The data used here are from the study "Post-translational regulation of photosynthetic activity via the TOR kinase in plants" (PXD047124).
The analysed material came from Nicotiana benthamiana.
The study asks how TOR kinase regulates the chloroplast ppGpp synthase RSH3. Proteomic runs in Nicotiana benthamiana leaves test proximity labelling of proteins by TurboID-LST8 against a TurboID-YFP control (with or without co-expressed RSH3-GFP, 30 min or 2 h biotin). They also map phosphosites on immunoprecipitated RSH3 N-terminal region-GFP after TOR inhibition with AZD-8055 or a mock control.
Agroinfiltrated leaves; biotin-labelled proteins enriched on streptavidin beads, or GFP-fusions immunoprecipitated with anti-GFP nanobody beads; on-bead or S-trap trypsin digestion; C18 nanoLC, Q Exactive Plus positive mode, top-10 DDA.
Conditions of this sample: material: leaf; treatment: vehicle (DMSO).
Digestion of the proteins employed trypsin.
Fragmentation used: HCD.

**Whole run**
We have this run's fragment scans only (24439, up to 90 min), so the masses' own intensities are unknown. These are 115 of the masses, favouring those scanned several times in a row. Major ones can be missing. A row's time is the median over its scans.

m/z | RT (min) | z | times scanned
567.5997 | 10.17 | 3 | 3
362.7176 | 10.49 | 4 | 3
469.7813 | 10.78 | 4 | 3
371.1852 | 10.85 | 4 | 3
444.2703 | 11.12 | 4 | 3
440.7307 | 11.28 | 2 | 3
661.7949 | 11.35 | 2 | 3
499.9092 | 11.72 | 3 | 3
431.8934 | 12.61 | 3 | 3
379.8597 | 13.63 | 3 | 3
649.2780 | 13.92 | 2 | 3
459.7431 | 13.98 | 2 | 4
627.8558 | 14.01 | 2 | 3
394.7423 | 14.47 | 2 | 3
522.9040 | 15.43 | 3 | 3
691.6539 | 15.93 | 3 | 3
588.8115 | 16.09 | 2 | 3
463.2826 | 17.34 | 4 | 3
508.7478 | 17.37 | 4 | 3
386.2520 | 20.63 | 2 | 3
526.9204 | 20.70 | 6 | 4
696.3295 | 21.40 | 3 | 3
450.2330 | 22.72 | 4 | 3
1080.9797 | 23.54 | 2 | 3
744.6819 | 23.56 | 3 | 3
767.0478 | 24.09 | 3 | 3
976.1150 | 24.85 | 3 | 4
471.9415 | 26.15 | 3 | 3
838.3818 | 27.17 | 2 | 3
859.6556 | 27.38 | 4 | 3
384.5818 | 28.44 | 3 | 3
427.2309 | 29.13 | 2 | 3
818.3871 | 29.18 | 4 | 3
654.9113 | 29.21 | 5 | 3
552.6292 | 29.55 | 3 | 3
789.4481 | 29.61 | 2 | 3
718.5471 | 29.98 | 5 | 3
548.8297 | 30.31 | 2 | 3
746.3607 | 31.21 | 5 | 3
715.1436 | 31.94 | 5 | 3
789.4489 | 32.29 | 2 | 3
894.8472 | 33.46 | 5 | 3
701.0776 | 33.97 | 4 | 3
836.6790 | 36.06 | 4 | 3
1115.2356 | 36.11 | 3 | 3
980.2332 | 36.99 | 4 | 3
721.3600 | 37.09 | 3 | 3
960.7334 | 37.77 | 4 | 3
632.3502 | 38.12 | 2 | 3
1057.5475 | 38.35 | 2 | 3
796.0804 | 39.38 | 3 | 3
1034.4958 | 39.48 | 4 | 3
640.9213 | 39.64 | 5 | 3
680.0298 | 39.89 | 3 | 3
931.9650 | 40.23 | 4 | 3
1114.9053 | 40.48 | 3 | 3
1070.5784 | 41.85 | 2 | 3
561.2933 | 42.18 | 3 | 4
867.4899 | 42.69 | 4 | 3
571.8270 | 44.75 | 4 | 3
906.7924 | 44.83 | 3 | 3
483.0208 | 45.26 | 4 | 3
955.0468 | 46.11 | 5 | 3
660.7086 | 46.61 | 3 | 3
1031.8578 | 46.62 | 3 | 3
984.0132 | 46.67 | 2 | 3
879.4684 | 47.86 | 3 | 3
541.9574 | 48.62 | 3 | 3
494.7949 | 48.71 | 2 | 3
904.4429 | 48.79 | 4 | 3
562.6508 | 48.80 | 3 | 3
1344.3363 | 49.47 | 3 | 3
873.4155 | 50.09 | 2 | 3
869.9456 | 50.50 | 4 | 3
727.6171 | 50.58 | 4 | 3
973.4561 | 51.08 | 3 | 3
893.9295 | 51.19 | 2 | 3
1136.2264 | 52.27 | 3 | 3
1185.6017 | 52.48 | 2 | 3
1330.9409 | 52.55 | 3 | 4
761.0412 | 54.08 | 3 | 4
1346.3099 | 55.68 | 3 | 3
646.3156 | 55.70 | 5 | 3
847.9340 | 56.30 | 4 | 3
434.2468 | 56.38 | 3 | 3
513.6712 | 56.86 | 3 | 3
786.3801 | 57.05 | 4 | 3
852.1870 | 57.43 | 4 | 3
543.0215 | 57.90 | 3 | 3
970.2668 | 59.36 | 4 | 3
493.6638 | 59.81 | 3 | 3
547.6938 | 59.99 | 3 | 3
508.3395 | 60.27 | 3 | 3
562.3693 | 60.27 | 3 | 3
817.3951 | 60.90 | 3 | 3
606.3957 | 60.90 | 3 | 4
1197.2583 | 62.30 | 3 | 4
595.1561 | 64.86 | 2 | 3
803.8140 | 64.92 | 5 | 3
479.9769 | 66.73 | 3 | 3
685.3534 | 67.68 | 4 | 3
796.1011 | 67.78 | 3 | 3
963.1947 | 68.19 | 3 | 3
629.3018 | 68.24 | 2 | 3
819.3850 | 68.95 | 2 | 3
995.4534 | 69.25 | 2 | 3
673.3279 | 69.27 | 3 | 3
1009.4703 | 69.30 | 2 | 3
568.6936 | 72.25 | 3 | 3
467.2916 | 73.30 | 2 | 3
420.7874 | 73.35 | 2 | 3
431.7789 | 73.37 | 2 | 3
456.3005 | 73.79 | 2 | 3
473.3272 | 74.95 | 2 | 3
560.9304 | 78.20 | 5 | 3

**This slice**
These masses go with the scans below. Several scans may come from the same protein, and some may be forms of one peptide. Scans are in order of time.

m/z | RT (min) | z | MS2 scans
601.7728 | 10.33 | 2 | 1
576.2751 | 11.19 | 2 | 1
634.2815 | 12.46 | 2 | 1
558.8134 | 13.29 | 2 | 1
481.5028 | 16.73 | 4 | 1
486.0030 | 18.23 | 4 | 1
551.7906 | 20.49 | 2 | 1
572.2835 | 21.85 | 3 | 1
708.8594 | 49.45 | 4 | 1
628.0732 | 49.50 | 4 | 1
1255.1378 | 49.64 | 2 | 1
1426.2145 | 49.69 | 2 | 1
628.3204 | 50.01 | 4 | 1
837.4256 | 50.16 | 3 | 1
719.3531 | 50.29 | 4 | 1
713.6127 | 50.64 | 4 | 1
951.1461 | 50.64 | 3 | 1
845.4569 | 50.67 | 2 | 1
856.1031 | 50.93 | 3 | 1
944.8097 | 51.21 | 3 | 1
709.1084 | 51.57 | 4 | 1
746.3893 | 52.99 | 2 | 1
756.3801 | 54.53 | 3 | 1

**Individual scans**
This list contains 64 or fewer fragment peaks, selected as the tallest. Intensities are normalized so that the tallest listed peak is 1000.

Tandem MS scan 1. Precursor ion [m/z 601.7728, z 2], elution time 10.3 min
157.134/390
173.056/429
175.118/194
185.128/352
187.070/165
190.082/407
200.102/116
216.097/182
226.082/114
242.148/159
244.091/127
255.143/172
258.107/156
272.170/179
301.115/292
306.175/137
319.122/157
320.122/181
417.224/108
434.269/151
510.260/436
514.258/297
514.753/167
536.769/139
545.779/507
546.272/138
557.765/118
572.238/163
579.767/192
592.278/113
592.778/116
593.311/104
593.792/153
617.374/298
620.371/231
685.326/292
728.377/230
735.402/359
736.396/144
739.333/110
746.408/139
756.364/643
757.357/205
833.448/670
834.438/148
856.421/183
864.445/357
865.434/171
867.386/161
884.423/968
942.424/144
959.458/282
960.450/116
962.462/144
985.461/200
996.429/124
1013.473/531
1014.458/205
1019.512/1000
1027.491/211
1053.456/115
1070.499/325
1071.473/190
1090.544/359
Interpretation: NEGRDLAQEGN 0.99
Identified fragments:
173.056	y2-NH3
190.082	y2
216.097	a2
226.082	b2-H2O
244.091	b2
301.115	b3
319.122	y3
572.238	b5
592.778	prec-H2O++
685.326	b6
739.333	b7-NH3
756.364	b7
867.386	b8-NH3
884.423	b8
942.424	y9-NH3
959.458	y9
996.429	b9-NH3
1013.473	b9
1053.456	b10-NH3
1070.499	b10
1071.473	y10-NH3

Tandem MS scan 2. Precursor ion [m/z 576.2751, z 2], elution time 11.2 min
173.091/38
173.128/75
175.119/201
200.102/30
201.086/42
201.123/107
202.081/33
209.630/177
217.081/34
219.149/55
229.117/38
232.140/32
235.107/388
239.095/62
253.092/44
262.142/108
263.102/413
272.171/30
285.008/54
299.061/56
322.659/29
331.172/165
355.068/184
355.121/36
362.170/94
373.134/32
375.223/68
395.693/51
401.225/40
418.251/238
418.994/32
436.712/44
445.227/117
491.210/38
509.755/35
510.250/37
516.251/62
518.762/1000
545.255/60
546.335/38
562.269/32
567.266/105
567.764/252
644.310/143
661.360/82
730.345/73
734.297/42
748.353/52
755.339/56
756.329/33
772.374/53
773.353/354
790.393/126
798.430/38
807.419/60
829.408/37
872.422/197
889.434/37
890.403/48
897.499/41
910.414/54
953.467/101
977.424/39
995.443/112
Interpretation: DFVEQDRSR 0.99
Identified fragments:
175.119	y1
201.123	internal-VE-CO
229.117	internal-VE
235.107	a2
263.102	b2
322.659	y5-NH3++
331.172	y5++
355.121	internal-EQD-H2O
362.170	b3
373.134	internal-EQD
395.693	y6++
401.225	y3-NH3
418.251	y3
436.712	y7-NH3++
445.227	y7++
491.210	b4
509.755	y8-H2O++
510.250	y8-NH3++
516.251	y4-NH3
518.762	y8++
567.266	prec-H2O++
567.764	prec-NH3++
644.310	y5-NH3
734.297	b6
772.374	y6-H2O
773.353	y6-NH3
872.422	y7-NH3
890.403	b7
977.424	b8

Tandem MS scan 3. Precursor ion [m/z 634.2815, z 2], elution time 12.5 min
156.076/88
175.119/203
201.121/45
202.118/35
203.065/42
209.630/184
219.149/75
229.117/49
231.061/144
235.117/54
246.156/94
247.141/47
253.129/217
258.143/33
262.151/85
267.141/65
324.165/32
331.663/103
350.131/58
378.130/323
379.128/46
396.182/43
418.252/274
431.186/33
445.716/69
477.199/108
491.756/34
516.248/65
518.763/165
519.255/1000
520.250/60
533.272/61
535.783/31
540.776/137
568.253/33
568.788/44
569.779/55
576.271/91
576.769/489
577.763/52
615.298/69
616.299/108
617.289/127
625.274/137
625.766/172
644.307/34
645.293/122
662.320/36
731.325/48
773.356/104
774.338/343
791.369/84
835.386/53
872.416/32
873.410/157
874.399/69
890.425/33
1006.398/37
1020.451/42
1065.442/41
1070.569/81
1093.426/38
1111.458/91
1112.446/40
Compared with scan 2, the neutral mass is about 116.01 Da heavier. The peaks in common include that scan's y1 and y3. Moved by the same mass, divided by the ion's charge: that scan's b7 to 1006.398 (b8 here), b8 to 1093.426 (b9 here), y8++ to 576.769 (y9++ here).
Interpretation: DDFVEQ[Deamidated]DRSR 0.99
Identified fragments:
175.119	y1
201.121	internal-VE-CO
203.065	a2
219.149	internal-FV-CO
229.117	internal-VE
231.061	b2
247.141	internal-FV
262.151	y2
331.663	y5++
350.131	a3
378.130	b3
396.182	y6++
418.252	y3
445.716	y7++
477.199	b4
516.248	y4-NH3
519.255	y8++
533.272	y4
568.253	y9-NH3++
576.769	y9++
625.274	prec-H2O++
625.766	prec-NH3++
644.307	y5-H2O
645.293	y5-NH3
662.320	y5
773.356	y6-H2O
774.338	y6-NH3
791.369	y6
872.416	y7-H2O
873.410	y7-NH3
890.425	y7
1006.398	b8
1065.442	a9
1093.426	b9

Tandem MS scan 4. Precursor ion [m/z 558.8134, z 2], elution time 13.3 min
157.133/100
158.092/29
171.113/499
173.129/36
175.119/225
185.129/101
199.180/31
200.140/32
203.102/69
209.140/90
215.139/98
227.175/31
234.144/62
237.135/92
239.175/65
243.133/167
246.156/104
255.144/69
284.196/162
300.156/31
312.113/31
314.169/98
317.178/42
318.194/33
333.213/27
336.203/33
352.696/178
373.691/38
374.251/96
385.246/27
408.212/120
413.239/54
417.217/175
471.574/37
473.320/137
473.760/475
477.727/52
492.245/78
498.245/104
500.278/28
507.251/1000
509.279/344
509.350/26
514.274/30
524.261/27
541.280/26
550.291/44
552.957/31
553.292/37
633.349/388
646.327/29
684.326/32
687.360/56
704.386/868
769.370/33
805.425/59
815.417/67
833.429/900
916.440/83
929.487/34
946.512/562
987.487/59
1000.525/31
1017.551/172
Interpretation: VALEAC[Carbamidomethyl]VKAR 0.99
Identified fragments:
157.133	internal-AL-CO
158.092	y1-NH3
171.113	b2
175.119	y1
185.129	internal-AL
200.140	internal-KA
215.139	internal-LE-CO
243.133	internal-LE
246.156	y2
284.196	b3
314.169	internal-ALE
317.178	y5++
352.696	y6++
374.251	y3
385.246	a4
408.212	y7-H2O++
413.239	b4
417.217	y7++
473.320	y4
473.760	y8++
500.278	y9-H2O++
509.279	y9++
633.349	y5
687.360	y6-NH3
704.386	y6
815.417	y7-H2O
833.429	y7
929.487	y8-NH3
946.512	y8
1000.525	y9-NH3
1017.551	y9

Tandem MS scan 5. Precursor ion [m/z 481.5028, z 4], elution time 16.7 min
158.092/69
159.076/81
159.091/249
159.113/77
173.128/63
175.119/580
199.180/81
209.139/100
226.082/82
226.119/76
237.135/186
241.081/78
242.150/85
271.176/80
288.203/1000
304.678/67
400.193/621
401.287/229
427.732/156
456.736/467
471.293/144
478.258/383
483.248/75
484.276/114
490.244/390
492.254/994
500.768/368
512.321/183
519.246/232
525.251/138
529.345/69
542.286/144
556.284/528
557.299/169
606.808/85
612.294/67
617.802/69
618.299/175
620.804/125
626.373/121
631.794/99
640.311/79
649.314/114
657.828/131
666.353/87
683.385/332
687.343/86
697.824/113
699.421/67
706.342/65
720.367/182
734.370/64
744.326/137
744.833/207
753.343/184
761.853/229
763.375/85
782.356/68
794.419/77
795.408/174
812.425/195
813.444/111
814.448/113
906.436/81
Interpretation: ARNEGRDLAQEGNE[Dehydrated]IIR 0.90
Identified fragments:
158.092	y1-NH3
175.119	y1
226.082	internal-NE[Dehydrated]
271.176	y2-NH3
288.203	y2
304.678	y5-H2O++
400.193	b7++
401.287	y3
456.736	b8++
483.248	b9-H2O++
492.254	b9++
512.321	y4
556.284	b10++
612.294	b11-NH3++
620.804	b11++
640.311	b12-H2O++
649.314	b12++
683.385	y6
697.824	b13-NH3++
706.342	b13++
753.343	b14-NH3++
761.853	b14++
782.356	b7-NH3
794.419	y7-H2O
812.425	y7

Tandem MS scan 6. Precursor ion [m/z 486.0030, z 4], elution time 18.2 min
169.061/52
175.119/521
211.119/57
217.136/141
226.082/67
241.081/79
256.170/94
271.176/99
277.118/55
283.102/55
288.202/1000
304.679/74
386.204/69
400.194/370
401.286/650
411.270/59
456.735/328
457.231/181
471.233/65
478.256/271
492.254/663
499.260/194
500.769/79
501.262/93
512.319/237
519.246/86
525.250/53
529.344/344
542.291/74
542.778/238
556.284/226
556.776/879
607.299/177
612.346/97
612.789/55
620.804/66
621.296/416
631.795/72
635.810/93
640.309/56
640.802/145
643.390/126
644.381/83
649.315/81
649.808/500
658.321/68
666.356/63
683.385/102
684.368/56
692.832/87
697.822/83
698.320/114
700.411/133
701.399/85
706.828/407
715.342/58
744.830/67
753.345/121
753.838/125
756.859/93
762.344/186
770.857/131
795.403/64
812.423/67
Compared with scan 5, the neutral mass is about 18.00 Da heavier. Recurring here: scan 5's b8++, b9++, b10++, b11++, b12++, y1, y2 and y3. Shifted by that mass, divided by the ion's charge: that scan's b14++ to 770.857, y6 to 701.399.
Interpretation: ARNEGRDLAQEGNEIIR 0.99
Identified fragments:
175.119	y1
211.119	b2-NH3
271.176	y2-NH3
288.202	y2
400.194	b7++
401.286	y3
456.735	b8++
471.233	b4
492.254	b9++
512.319	y4-H2O
556.284	b10++
620.804	b11++
640.309	b12-H2O++
640.802	b12-NH3++
649.315	b12++
683.385	y6-H2O
684.368	y6-NH3
697.822	b13-NH3++
698.320	b13-NH3++ isotope
701.399	y6
762.344	b14-NH3++
770.857	b14++
812.423	y7-H2O

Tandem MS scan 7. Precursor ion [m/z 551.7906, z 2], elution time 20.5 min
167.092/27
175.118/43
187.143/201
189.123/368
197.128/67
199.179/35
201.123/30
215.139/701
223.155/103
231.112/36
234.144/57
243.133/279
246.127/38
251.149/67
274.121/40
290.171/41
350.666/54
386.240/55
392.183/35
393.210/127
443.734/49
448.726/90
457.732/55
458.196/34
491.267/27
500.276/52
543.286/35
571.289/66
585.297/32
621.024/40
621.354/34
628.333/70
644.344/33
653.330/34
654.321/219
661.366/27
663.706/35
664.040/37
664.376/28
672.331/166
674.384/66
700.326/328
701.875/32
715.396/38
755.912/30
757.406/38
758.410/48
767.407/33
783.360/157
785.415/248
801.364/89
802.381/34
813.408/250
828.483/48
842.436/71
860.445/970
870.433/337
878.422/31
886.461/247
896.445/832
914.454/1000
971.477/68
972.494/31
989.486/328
Interpretation: LEGERDITLG 0.99
Identified fragments:
189.123	y2
215.139	a2
243.133	b2
290.171	y3
350.666	b6++
393.210	y7-H2O++
448.726	b8-H2O++
457.732	b8++
458.196	internal-GERD
585.297	b5
672.331	a6
674.384	y6
700.326	b6
785.415	y7-H2O
813.408	b7
842.436	y8-H2O
860.445	y8
886.461	a8
896.445	b8-H2O
914.454	b8
971.477	y9-H2O
989.486	y9

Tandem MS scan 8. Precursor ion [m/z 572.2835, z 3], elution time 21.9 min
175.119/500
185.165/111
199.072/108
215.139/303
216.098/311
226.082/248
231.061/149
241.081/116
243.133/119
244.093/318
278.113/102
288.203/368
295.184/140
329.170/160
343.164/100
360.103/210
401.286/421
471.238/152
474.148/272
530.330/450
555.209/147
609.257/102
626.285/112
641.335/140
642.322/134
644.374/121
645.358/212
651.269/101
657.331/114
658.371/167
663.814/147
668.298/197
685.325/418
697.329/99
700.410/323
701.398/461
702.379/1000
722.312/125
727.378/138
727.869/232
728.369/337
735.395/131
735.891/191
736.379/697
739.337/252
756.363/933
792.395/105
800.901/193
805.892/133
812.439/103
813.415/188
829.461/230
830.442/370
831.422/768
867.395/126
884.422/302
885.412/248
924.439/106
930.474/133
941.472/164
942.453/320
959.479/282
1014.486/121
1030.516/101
Against scan 6, the neutral mass is about 226.15 Da lighter. Shared peaks include scan 6's y1, y2 and y3.
Interpretation: NEGRDLAQEGN[Deamidated]EIIR 0.98
Identified fragments:
175.119	y1
215.139	internal-EI-CO
216.098	a2
226.082	b2-H2O
243.133	internal-EI
244.093	b2
278.113	b5-NH3++
288.203	y2
343.164	b6++
401.286	y3
471.238	y8-H2O++
530.330	y4
645.358	y5
657.331	a6
668.298	b6-NH3
685.325	b6
702.379	y6
727.378	y13-H2O++
727.869	y13-NH3++
728.369	a7
736.379	y13++
739.337	b7-NH3
756.363	b7
800.901	y14++
813.415	y7-H2O
831.422	y7
867.395	b8-NH3
884.422	b8
941.472	y8-H2O
942.453	y8-NH3
959.479	y8
1030.516	y9

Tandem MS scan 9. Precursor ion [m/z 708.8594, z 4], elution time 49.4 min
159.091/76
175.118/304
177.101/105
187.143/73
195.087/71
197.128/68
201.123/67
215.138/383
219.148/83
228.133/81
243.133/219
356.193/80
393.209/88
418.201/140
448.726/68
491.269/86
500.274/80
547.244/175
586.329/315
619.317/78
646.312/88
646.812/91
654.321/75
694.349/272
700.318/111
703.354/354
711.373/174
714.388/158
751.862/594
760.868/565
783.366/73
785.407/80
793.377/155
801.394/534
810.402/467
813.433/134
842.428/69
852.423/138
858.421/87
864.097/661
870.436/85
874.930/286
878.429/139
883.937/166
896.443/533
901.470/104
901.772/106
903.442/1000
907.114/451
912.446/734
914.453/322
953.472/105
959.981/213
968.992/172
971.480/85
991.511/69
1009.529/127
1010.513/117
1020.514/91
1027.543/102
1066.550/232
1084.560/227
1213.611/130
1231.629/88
Interpretation: LEGERDIT[Dehydrated]LGFVDLLRDDFVEQDR 0.45; or LEGERDITLGFVD[Dehydrated]LLRDDFVEQDR 0.30; or LEGERD[Dehydrated]ITLGFVDLLRDDFVEQDR 0.05
Same sequence; the site is what is uncertain.
Identified fragments under the best match:
175.118	y1
197.128	internal-IT[Dehydrated]
215.138	a2
243.133	b2
418.201	y3
448.726	b8++
547.244	y4
646.312	y5
646.812	y10++
694.349	y11-H2O++
700.318	b6
703.354	y11++
751.862	y12-H2O++
760.868	y12++
793.377	y6
801.394	y13-H2O++
810.402	y13++
864.097	y22+++
874.930	y14-H2O++
878.429	b8-H2O
883.937	y14++
896.443	b8
903.442	y15-H2O++
907.114	y23+++
912.446	y15++
959.981	y16-H2O++
968.992	y16++
991.511	b9-H2O
1009.529	b9
1010.513	y17++
1020.514	b18++
1066.550	b10
1213.611	b11

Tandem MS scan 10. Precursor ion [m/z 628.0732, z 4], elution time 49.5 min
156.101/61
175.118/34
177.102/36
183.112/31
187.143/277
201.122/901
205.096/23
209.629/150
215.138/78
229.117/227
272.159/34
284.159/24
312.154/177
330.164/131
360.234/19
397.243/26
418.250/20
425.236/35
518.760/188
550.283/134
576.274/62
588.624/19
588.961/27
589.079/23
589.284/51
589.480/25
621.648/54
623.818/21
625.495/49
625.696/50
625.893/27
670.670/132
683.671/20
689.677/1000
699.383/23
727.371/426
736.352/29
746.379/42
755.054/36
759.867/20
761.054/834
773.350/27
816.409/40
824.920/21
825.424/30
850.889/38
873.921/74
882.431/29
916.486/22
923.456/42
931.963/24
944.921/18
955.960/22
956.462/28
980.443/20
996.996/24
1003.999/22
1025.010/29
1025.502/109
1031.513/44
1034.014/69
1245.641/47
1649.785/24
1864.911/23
Against scan 2, this peptide measures about 1357.73 Da heavier. Shared peaks include that scan's y1, y3 and y8++.
Interpretation: DITLGFVDLLRDDFVEQDRSR 0.99
Identified fragments:
175.118	y1
177.102	internal-GF-CO
187.143	internal-IT-CO
201.122	a2
205.096	internal-GF
209.629	y3++
215.138	internal-IT
229.117	b2
272.159	internal-TLG
312.154	b3-H2O
330.164	b3
418.250	y3
425.236	b4-H2O
518.760	y8++
550.283	y13+++
576.274	y9++
588.624	y14+++
588.961	y14+++ isotope
621.648	y15+++
623.818	prec-NH3++++
670.670	y16+++
689.677	y17+++
727.371	y18+++
759.867	y12-NH3++
761.054	y19+++
773.350	y6-NH3
816.409	y13-NH3++
824.920	y13++
825.424	y13++ isotope
873.921	y14-NH3++
882.431	y14++
923.456	y15-NH3++
931.963	y15++
996.996	y16-NH3++
1025.010	y17-H2O++
1025.502	y17-NH3++
1034.014	y17++

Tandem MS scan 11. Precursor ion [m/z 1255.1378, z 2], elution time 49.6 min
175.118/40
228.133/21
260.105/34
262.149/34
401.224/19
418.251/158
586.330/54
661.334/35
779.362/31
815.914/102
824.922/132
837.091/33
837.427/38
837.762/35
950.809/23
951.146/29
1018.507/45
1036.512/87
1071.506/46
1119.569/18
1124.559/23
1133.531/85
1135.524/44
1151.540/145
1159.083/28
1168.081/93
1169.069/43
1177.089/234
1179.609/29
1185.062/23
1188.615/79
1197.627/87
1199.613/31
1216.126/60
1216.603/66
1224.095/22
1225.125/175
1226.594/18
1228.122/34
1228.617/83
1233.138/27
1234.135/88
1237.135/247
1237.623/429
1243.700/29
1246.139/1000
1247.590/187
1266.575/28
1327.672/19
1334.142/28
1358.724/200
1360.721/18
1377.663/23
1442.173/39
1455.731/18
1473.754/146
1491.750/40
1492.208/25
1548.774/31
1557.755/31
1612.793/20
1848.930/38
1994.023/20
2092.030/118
The same neutral mass as scan 10, in a different charge state and at about the same time. Recurring here: scan 10's y1, y3 and y13++.
Interpretation: DITLGFVDLLRDDFVEQDRSR 0.90
Identified fragments:
175.118	y1
262.149	y2
401.224	y3-NH3
418.251	y3
661.334	y5
815.914	y13-H2O++
824.922	y13++
1018.507	y8-H2O
1036.512	y8
1124.559	b19++
1133.531	y9-H2O
1151.540	y9
1159.083	b20-H2O++
1168.081	b20++
1188.615	y20-H2O++
1197.627	y20++
1243.700	b11
1246.139	prec-H2O++
1266.575	y10
1358.724	b12
1455.731	b13-H2O
1473.754	b13
1848.930	b16
2092.030	b18

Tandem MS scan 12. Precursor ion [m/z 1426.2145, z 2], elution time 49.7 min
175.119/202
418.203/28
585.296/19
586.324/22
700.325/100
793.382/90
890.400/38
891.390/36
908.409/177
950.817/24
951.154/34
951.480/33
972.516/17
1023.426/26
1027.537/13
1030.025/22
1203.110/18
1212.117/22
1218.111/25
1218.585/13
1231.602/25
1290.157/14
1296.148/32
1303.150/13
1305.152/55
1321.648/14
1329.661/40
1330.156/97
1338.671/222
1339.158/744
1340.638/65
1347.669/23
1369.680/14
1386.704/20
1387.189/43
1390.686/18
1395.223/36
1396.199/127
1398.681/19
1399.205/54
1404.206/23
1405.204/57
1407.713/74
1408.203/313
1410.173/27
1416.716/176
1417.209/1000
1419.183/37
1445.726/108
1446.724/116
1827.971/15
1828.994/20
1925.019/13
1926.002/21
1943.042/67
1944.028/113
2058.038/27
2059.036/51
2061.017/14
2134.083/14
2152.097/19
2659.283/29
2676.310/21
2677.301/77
Interpretation: LEGERDITLGFVDLLRDDFVEQDR via the M+1 peak 0.90
Identified fragments:
175.119	y1
418.203	y3
585.296	b5
700.325	b6
793.382	y6
890.400	y7-H2O
891.390	y7-NH3
908.409	y7
1023.426	y8
1027.537	b9
1203.110	y20-NH3++
1296.148	y22-NH3++
1329.661	b23-H2O++
1330.156	b23-NH3++
1338.671	b23++
1416.716	prec-H2O++
1417.209	prec-NH3++
1445.726	b13
1446.724	b13 isotope
1827.971	b16
1925.019	b17-H2O
1926.002	b17-NH3
2058.038	b18
2059.036	b18 isotope
2134.083	y18-NH3
2659.283	b23-NH3
2676.310	b23
2677.301	b23 isotope

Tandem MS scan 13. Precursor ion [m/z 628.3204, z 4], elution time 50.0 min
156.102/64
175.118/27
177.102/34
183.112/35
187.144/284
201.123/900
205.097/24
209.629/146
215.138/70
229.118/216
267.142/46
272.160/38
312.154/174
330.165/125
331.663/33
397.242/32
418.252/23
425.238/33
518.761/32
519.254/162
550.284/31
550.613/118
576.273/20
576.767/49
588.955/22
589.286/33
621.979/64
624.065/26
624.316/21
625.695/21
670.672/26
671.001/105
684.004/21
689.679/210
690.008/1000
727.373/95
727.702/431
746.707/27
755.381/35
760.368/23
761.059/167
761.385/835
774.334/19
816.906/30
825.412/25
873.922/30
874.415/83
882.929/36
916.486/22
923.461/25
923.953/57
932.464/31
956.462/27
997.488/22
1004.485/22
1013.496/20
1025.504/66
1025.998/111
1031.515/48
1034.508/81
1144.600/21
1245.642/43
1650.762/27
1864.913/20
Compared with scan 10, this peptide measures about 0.99 Da heavier. Shared peaks include that scan's b2, b3, y1, y3 and y3++. Moved by the same mass, divided by the ion's charge: that scan's y8++ to 519.254, y9++ to 576.767, y13++ to 825.412, y13+++ to 550.613, y14++ to 882.929.
Interpretation: DITLGFVDLLRDDFVEQ[Deamidated]DRSR 0.98
Identified fragments:
175.118	y1
177.102	internal-GF-CO
187.144	internal-IT-CO
201.123	a2
205.097	internal-GF
209.629	y3++
215.138	internal-IT
229.118	b2
267.142	y4++
272.160	internal-TLG
312.154	b3-H2O
330.165	b3
331.663	y5++
418.252	y3
425.238	b4-H2O
519.254	y8++
550.613	y13+++
576.767	y9++
588.955	y14+++
589.286	y14+++ isotope
621.979	y15+++
624.065	prec-NH3++++
624.316	prec-NH3++++ isotope
671.001	y16+++
690.008	y17+++
727.702	y18+++
761.385	y19+++
774.334	y6-NH3
816.906	y13-NH3++
825.412	y13++
873.922	y14-H2O++
874.415	y14-NH3++
882.929	y14++
923.461	y15-H2O++
923.953	y15-NH3++
932.464	y15++
997.488	y16-NH3++
1025.504	y17-H2O++
1025.998	y17-NH3++
1034.508	y17++

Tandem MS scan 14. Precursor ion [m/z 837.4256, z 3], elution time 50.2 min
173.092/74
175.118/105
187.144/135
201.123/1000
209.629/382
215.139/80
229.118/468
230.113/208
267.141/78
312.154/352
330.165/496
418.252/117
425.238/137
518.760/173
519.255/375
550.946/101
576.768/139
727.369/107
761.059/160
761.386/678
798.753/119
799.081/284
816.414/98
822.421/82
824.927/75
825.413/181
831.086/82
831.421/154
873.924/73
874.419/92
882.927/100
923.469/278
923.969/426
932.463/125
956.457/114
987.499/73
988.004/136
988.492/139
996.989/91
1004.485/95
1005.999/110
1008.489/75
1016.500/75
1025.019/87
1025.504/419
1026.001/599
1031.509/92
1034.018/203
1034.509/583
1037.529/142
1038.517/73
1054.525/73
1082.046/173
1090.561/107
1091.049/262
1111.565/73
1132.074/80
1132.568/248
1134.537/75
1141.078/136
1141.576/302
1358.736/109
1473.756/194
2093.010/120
Same neutral mass as scan 13, in a different charge state and at about the same time. Shared peaks include that scan's y4++, y8++, y9++, y13++, y14++, y15++, y17++ and y19+++.
Interpretation: DITLGFVDLLRDDFVEQ[Deamidated]DRSR 0.95
Identified fragments:
175.118	y1
187.144	internal-IT-CO
201.123	a2
209.629	y3++
215.139	internal-IT
229.118	b2
267.141	y4++
312.154	b3-H2O
330.165	b3
418.252	y3
425.238	b4-H2O
519.255	y8++
576.768	y9++
761.386	y19+++
799.081	y20+++
816.414	y13-H2O++
825.413	y13++
831.421	prec-H2O+++
873.924	y14-H2O++
874.419	y14-NH3++
882.927	y14++
923.469	y15-H2O++
923.969	y15-H2O++ isotope
932.463	y15++
996.989	y16-H2O++
1005.999	y16++
1025.504	y17-H2O++
1026.001	y17-NH3++
1034.509	y17++
1082.046	y18-H2O++
1091.049	y18++
1132.568	y19-H2O++
1141.576	y19++
1358.736	b12
1473.756	b13
2093.010	b18

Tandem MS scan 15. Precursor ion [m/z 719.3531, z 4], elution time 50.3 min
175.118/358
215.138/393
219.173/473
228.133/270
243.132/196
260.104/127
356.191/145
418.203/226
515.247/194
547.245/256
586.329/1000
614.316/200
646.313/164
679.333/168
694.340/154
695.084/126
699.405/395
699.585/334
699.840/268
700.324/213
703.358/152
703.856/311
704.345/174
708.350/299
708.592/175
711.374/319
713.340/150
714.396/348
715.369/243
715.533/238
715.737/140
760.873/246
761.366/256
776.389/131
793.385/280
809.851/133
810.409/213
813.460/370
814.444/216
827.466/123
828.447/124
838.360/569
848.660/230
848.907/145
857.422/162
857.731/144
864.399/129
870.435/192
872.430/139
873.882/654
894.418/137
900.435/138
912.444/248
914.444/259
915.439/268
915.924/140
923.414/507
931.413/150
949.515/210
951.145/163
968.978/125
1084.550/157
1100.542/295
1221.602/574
Interpretation: not identified

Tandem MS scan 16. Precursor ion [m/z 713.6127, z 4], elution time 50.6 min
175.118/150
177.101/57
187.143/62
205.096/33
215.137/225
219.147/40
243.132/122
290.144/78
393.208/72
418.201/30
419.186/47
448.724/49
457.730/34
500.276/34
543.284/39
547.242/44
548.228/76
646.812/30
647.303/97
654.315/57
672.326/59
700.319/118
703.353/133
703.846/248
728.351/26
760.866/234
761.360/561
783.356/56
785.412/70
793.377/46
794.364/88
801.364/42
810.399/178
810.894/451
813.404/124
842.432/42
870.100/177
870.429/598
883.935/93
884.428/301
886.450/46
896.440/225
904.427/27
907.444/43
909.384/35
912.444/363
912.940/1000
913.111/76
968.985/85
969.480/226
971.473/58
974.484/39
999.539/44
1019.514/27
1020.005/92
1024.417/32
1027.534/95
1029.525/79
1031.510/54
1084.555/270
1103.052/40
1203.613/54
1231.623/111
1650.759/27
Compared with scan 7, this peptide measures about 1748.86 Da heavier. Recurring here: scan 7's b2, b6, b7 and b8++.
Interpretation: LEGERDITLGFVDLLRDDFVEQ[Deamidated]DR 0.90; or LEGERDITLGFVDLLRDDFVEQDR via the M+1 peak 0.05
Deamidation and a 13C precursor both add about 1 Da.
Identified fragments under the best match:
175.118	y1
177.101	internal-GF-CO
205.096	internal-GF
215.137	a2
243.132	b2
290.144	y2
419.186	y3
448.724	b8-H2O++
457.730	b8++
548.228	y4
647.303	y5
672.326	a6
700.319	b6
703.846	y11++
761.360	y12++
785.412	a7
794.364	y6
810.894	y13++
813.404	b7
870.429	y22+++
884.428	y14++
896.440	b8-H2O
904.427	y15-NH3++
909.384	y7
912.940	y15++
969.480	y16++
999.539	a9
1020.005	y17++
1024.417	y8
1027.534	b9
1029.525	b18++
1084.555	b10
1103.052	b19++
1231.623	b11

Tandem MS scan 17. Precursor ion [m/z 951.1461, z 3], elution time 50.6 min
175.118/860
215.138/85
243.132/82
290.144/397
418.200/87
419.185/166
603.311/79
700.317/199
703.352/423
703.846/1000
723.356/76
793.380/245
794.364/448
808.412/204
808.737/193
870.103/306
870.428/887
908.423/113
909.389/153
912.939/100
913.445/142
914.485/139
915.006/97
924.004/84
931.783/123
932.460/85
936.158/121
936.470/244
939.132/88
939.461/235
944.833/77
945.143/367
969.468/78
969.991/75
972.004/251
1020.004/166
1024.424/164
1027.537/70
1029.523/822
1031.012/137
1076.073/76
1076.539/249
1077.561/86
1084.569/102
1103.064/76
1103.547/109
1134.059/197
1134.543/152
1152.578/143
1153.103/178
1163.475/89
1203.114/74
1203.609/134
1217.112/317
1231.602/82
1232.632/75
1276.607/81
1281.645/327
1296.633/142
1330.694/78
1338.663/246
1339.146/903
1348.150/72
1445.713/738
Same neutral mass as scan 16, in a different charge state and at about the same time. Recurring here: that scan's y6, y7, y8, y11++, y15++, y16++, y17++ and y22+++.
Interpretation: LEGERDITLGFVDLLRDDFVEQ[Deamidated]DR 0.99
Identified fragments:
175.118	y1
215.138	a2
243.132	b2
290.144	y2
419.185	y3
700.317	b6
703.846	y11++
723.356	b13++
794.364	y6
870.428	y22+++
909.389	y7
912.939	y15++
913.445	y23+++
914.485	b16++
945.143	prec-H2O+++
969.468	y16++
972.004	b17++
1020.004	y17++
1024.424	y8
1027.537	b9
1029.523	b18++
1076.539	y18++
1084.569	b10
1103.064	b19++
1134.059	y19++
1152.578	b20++
1163.475	y9-NH3
1203.114	y20-H2O++
1203.609	y20-NH3++
1217.112	b21++
1281.645	b22++
1296.633	y22-NH3++
1330.694	b12
1339.146	b23++
1445.713	b13

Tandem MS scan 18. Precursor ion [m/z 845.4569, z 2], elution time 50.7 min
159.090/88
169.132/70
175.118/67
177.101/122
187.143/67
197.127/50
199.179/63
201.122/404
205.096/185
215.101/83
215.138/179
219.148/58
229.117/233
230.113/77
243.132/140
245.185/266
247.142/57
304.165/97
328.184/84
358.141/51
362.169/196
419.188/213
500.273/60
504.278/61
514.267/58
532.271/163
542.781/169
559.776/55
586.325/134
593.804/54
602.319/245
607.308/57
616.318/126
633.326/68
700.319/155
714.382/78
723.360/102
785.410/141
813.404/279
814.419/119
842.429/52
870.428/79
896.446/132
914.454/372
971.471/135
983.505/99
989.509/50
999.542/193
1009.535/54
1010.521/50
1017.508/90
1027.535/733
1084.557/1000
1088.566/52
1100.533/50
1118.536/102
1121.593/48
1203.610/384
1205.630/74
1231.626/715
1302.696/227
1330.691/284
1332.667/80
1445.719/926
Against scan 7, the neutral mass is about 587.33 Da heavier. The peaks in common include that scan's b2, b6, b7 and b8.
Interpretation: LEGERDITLGFVDLL 0.99
Identified fragments:
177.101	internal-GF-CO
201.122	internal-DI-CO
205.096	internal-GF
215.101	internal-VD
215.138	a2
219.148	internal-FV-CO
229.117	internal-DI
243.132	b2
245.185	y2
247.142	internal-FV
304.165	internal-GFV
328.184	internal-VDL
362.169	internal-FVD
419.188	internal-GFVD
514.267	b9++
542.781	b10++
607.308	b11-H2O++
616.318	b11++
700.319	b6
723.360	b13++
785.410	a7
813.404	b7
896.446	b8-H2O
914.454	b8
999.542	a9
1027.535	b9
1084.557	b10
1231.626	b11
1302.696	a12
1330.691	b12
1445.719	b13

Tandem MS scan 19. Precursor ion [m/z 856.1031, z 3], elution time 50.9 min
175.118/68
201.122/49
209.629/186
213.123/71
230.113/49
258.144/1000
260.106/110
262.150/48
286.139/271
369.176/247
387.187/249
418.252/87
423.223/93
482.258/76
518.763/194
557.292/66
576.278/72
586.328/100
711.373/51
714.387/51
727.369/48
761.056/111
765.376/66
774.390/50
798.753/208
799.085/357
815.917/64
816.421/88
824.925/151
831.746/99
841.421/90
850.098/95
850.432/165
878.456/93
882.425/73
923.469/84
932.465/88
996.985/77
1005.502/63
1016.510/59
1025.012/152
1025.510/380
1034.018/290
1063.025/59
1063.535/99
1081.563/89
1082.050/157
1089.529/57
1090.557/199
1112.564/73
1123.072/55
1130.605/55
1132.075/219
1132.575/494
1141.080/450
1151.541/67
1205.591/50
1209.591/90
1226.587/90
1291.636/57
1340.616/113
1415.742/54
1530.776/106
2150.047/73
Compared with scan 10, this peptide measures about 57.02 Da heavier. Recurring here: scan 10's y3, y3++, y8++, y9++, y13++, y17++, y18+++ and y19+++. Moved by the same mass: that scan's b2 to 286.139, b3 to 387.187.
Interpretation: [Carbamidomethyl]-DITLGFVDLLRDDFVEQDRSR 0.65; or D[Carbamidomethyl]ITLGFVDLLRDDFVEQDRSR 0.05
Same sequence; the site is what is uncertain.
Identified fragments under the best match:
175.118	y1
209.629	y3++
258.144	a2
262.150	y2
286.139	b2
369.176	b3-H2O
387.187	b3
418.252	y3
482.258	b4-H2O
518.763	y8++
557.292	b5
576.278	y9++
727.369	y18+++
761.056	y19+++
798.753	y20+++
799.085	y20+++ isotope
815.917	y13-H2O++
816.421	y13-H2O++ isotope
824.925	y13++
850.098	prec-H2O+++
850.432	prec-NH3+++
996.985	y16-NH3++
1005.502	y16++
1025.012	y17-H2O++
1025.510	y17-NH3++
1034.018	y17++
1082.050	y18-NH3++
1090.557	y18++
1132.075	y19-H2O++
1132.575	y19-NH3++
1141.080	y19++
1151.541	y9
1415.742	b12
1530.776	b13

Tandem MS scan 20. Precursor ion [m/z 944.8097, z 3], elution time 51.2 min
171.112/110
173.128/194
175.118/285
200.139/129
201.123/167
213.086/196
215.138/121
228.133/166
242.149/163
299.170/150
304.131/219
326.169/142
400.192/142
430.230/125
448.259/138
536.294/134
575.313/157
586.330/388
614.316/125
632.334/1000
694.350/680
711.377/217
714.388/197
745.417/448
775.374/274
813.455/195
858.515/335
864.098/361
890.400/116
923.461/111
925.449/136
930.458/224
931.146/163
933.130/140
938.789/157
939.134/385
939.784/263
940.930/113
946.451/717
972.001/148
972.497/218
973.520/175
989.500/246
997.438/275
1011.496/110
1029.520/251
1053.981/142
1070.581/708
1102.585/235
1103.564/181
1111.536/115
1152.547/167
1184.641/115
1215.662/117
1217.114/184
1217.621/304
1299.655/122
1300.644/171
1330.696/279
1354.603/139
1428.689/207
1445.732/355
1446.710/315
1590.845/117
Interpretation: LEGERDITLGFVDLLRDDFVEQD[Dehydrated]R 0.40
Identified fragments:
175.118	y1
215.138	a2
400.192	y3
694.350	y11++
775.374	y6
864.098	y22+++
890.400	y7
938.789	prec-H2O+++
939.134	prec-NH3+++
972.001	b17++
972.497	b17++ isotope
1029.520	b18++
1217.114	b21++
1217.621	b21++ isotope
1330.696	b12
1428.689	b13-NH3
1445.732	b13

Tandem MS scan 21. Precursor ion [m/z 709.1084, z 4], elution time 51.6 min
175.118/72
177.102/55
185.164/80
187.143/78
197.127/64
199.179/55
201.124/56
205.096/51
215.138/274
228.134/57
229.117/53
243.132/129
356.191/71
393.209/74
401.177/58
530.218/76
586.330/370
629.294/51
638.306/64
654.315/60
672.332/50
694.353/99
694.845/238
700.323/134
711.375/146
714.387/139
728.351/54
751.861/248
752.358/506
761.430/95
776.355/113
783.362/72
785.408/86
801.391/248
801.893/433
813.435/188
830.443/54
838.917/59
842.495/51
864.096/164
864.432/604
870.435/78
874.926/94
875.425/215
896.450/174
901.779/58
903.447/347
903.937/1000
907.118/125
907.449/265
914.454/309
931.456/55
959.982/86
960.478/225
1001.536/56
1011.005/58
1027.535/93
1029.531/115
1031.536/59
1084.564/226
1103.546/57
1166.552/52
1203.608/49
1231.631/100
Against scan 17, the neutral mass is about 18.01 Da lighter. Shared peaks include scan 17's b2, b6, b9, b10, b18++ and y1. Shifted by that mass, divided by the ion's charge: that scan's y3 to 401.177, y6 to 776.355, y11++ to 694.845, y15++ to 903.937, y16++ to 960.478.
Interpretation: LEGERDITLGFVDLLRDDFVEQ[Ammonia-loss]DR 0.70
Identified fragments:
175.118	y1
177.102	internal-GF-CO
201.124	internal-DI-CO
205.096	internal-GF
215.138	a2
229.117	internal-DI
243.132	b2
401.177	y3
530.218	y4
629.294	y5
638.306	y10++
672.332	a6
694.845	y11++
700.323	b6
752.358	y12++
776.355	y6
801.893	y13++
864.432	y22+++
875.425	y14++
896.450	b8-H2O
903.937	y15++
907.449	y23+++
914.454	b8
960.478	y16++
1011.005	y17++
1027.535	b9
1029.531	b18++
1084.564	b10
1231.631	b11

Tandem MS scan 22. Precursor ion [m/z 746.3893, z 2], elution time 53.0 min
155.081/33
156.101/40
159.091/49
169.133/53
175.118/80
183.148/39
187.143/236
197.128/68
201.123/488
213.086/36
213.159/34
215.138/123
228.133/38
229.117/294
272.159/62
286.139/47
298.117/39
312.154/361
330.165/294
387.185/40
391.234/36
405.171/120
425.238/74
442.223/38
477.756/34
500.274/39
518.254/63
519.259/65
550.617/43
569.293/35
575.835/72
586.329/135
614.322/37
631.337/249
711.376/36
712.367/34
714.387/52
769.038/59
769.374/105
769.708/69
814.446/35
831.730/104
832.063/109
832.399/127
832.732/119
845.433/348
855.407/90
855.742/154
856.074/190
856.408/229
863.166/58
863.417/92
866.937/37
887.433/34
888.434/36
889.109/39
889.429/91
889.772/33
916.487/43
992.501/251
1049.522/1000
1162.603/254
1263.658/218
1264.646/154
Interpretation: DITLGFVDLLRDD 0.99
Identified fragments:
187.143	internal-IT-CO
197.128	internal-IT-H2O
201.123	a2
215.138	internal-IT
229.117	b2
272.159	internal-TLG
312.154	b3-H2O
330.165	b3
405.171	y3
425.238	b4-H2O
500.274	b5
518.254	y4
631.337	y5
845.433	y7
992.501	y8
1049.522	y9
1162.603	y10
1263.658	y11

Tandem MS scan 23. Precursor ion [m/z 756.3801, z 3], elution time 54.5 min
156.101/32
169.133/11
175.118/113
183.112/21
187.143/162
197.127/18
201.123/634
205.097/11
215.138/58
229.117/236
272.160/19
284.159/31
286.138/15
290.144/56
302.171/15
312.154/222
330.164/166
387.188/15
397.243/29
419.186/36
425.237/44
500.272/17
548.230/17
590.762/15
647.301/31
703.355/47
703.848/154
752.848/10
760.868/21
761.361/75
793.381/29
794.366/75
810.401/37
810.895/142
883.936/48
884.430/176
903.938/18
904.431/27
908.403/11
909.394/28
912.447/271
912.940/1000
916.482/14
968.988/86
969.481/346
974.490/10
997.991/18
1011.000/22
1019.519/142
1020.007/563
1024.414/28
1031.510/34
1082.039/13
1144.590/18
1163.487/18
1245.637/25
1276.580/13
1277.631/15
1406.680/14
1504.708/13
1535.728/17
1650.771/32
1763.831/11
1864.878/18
Relative to scan 13, this peptide measures about 243.13 Da lighter. The peaks in common include scan 13's b2, b3 and y1. Shifted by that mass, divided by the ion's charge: that scan's y13++ to 703.848 (y11++ here), y14++ to 761.361 (y12++ here), y15++ to 810.895 (y13++ here), y17++ to 912.940 (y15++ here).
Interpretation: DITLGFVDLLRDDFVEQ[Deamidated]DR 0.99
Identified fragments:
175.118	y1
187.143	internal-IT-CO
197.127	internal-IT-H2O
201.123	a2
205.097	internal-GF
215.138	internal-IT
229.117	b2
272.160	internal-TLG
290.144	y2
302.171	a3
312.154	b3-H2O
330.164	b3
419.186	y3
425.237	b4-H2O
500.272	b5
548.230	y4
590.762	y9++
647.301	y5
703.848	y11++
752.848	y12-NH3++
761.361	y12++
794.366	y6
810.895	y13++
884.430	y14++
903.938	y15-H2O++
904.431	y15-NH3++
909.394	y7
912.940	y15++
969.481	y16++
1011.000	y17-H2O++
1020.007	y17++
1024.414	y8
1163.487	y9-NH3
1276.580	y10-NH3
1406.680	y11

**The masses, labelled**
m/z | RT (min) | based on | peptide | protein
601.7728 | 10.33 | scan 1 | NEGRDLAQEGN | rbcL
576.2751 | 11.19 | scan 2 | DFVEQDRSR | rbcL
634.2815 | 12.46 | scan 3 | DDFVEQ[Deamidated]DRSR | rbcL
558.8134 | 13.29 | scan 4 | VALEAC[Carbamidomethyl]VKAR | rbcL
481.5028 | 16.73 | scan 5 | ARNEGRDLAQEGNE[Dehydrated]IIR | rbcL
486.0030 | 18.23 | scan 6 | ARNEGRDLAQEGNEIIR | rbcL
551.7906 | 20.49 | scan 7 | LEGERDITLG | rbcL
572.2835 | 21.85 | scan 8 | NEGRDLAQEGN[Deamidated]EIIR | rbcL
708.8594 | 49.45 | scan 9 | LEGERDIT[Dehydrated]LGFVDLLRDDFVEQDR (only a guess) | rbcL, if the peptide is right
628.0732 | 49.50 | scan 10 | DITLGFVDLLRDDFVEQDRSR | rbcL
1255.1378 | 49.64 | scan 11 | DITLGFVDLLRDDFVEQDRSR | rbcL
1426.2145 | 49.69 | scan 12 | LEGERDITLGFVDLLRDDFVEQDR via the M+1 peak | rbcL
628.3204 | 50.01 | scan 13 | DITLGFVDLLRDDFVEQ[Deamidated]DRSR | rbcL
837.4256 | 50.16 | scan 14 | DITLGFVDLLRDDFVEQ[Deamidated]DRSR | rbcL
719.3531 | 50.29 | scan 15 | unlabelled | -
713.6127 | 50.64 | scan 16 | LEGERDITLGFVDLLRDDFVEQ[Deamidated]DR | rbcL
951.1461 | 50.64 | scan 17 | LEGERDITLGFVDLLRDDFVEQ[Deamidated]DR | rbcL
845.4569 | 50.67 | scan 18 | LEGERDITLGFVDLL | rbcL
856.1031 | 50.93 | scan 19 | [Carbamidomethyl]-DITLGFVDLLRDDFVEQDRSR (uncertain) | rbcL, if the peptide is right
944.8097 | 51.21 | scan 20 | LEGERDITLGFVDLLRDDFVEQD[Dehydrated]R (only a guess) | rbcL, if the peptide is right
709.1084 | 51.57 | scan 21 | LEGERDITLGFVDLLRDDFVEQ[Ammonia-loss]DR (uncertain) | rbcL, if the peptide is right
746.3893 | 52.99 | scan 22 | DITLGFVDLLRDD | rbcL
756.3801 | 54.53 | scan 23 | DITLGFVDLLRDDFVEQ[Deamidated]DR | rbcL

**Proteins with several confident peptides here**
- Scans 1, 2, 3, 4, 5, 6, 7, 8, 10, 11, 12, 13, 14, 16, 17, 18, 22 and 23: 12 peptides of Ribulose bisphosphate carboxylase large chain (rbcL, Q3C1J4, Nicotiana sylvestris). These scans cover residues 335-360 and 422-446 of its 477 residues. Scans 9, 19, 20 and 21 may belong here too.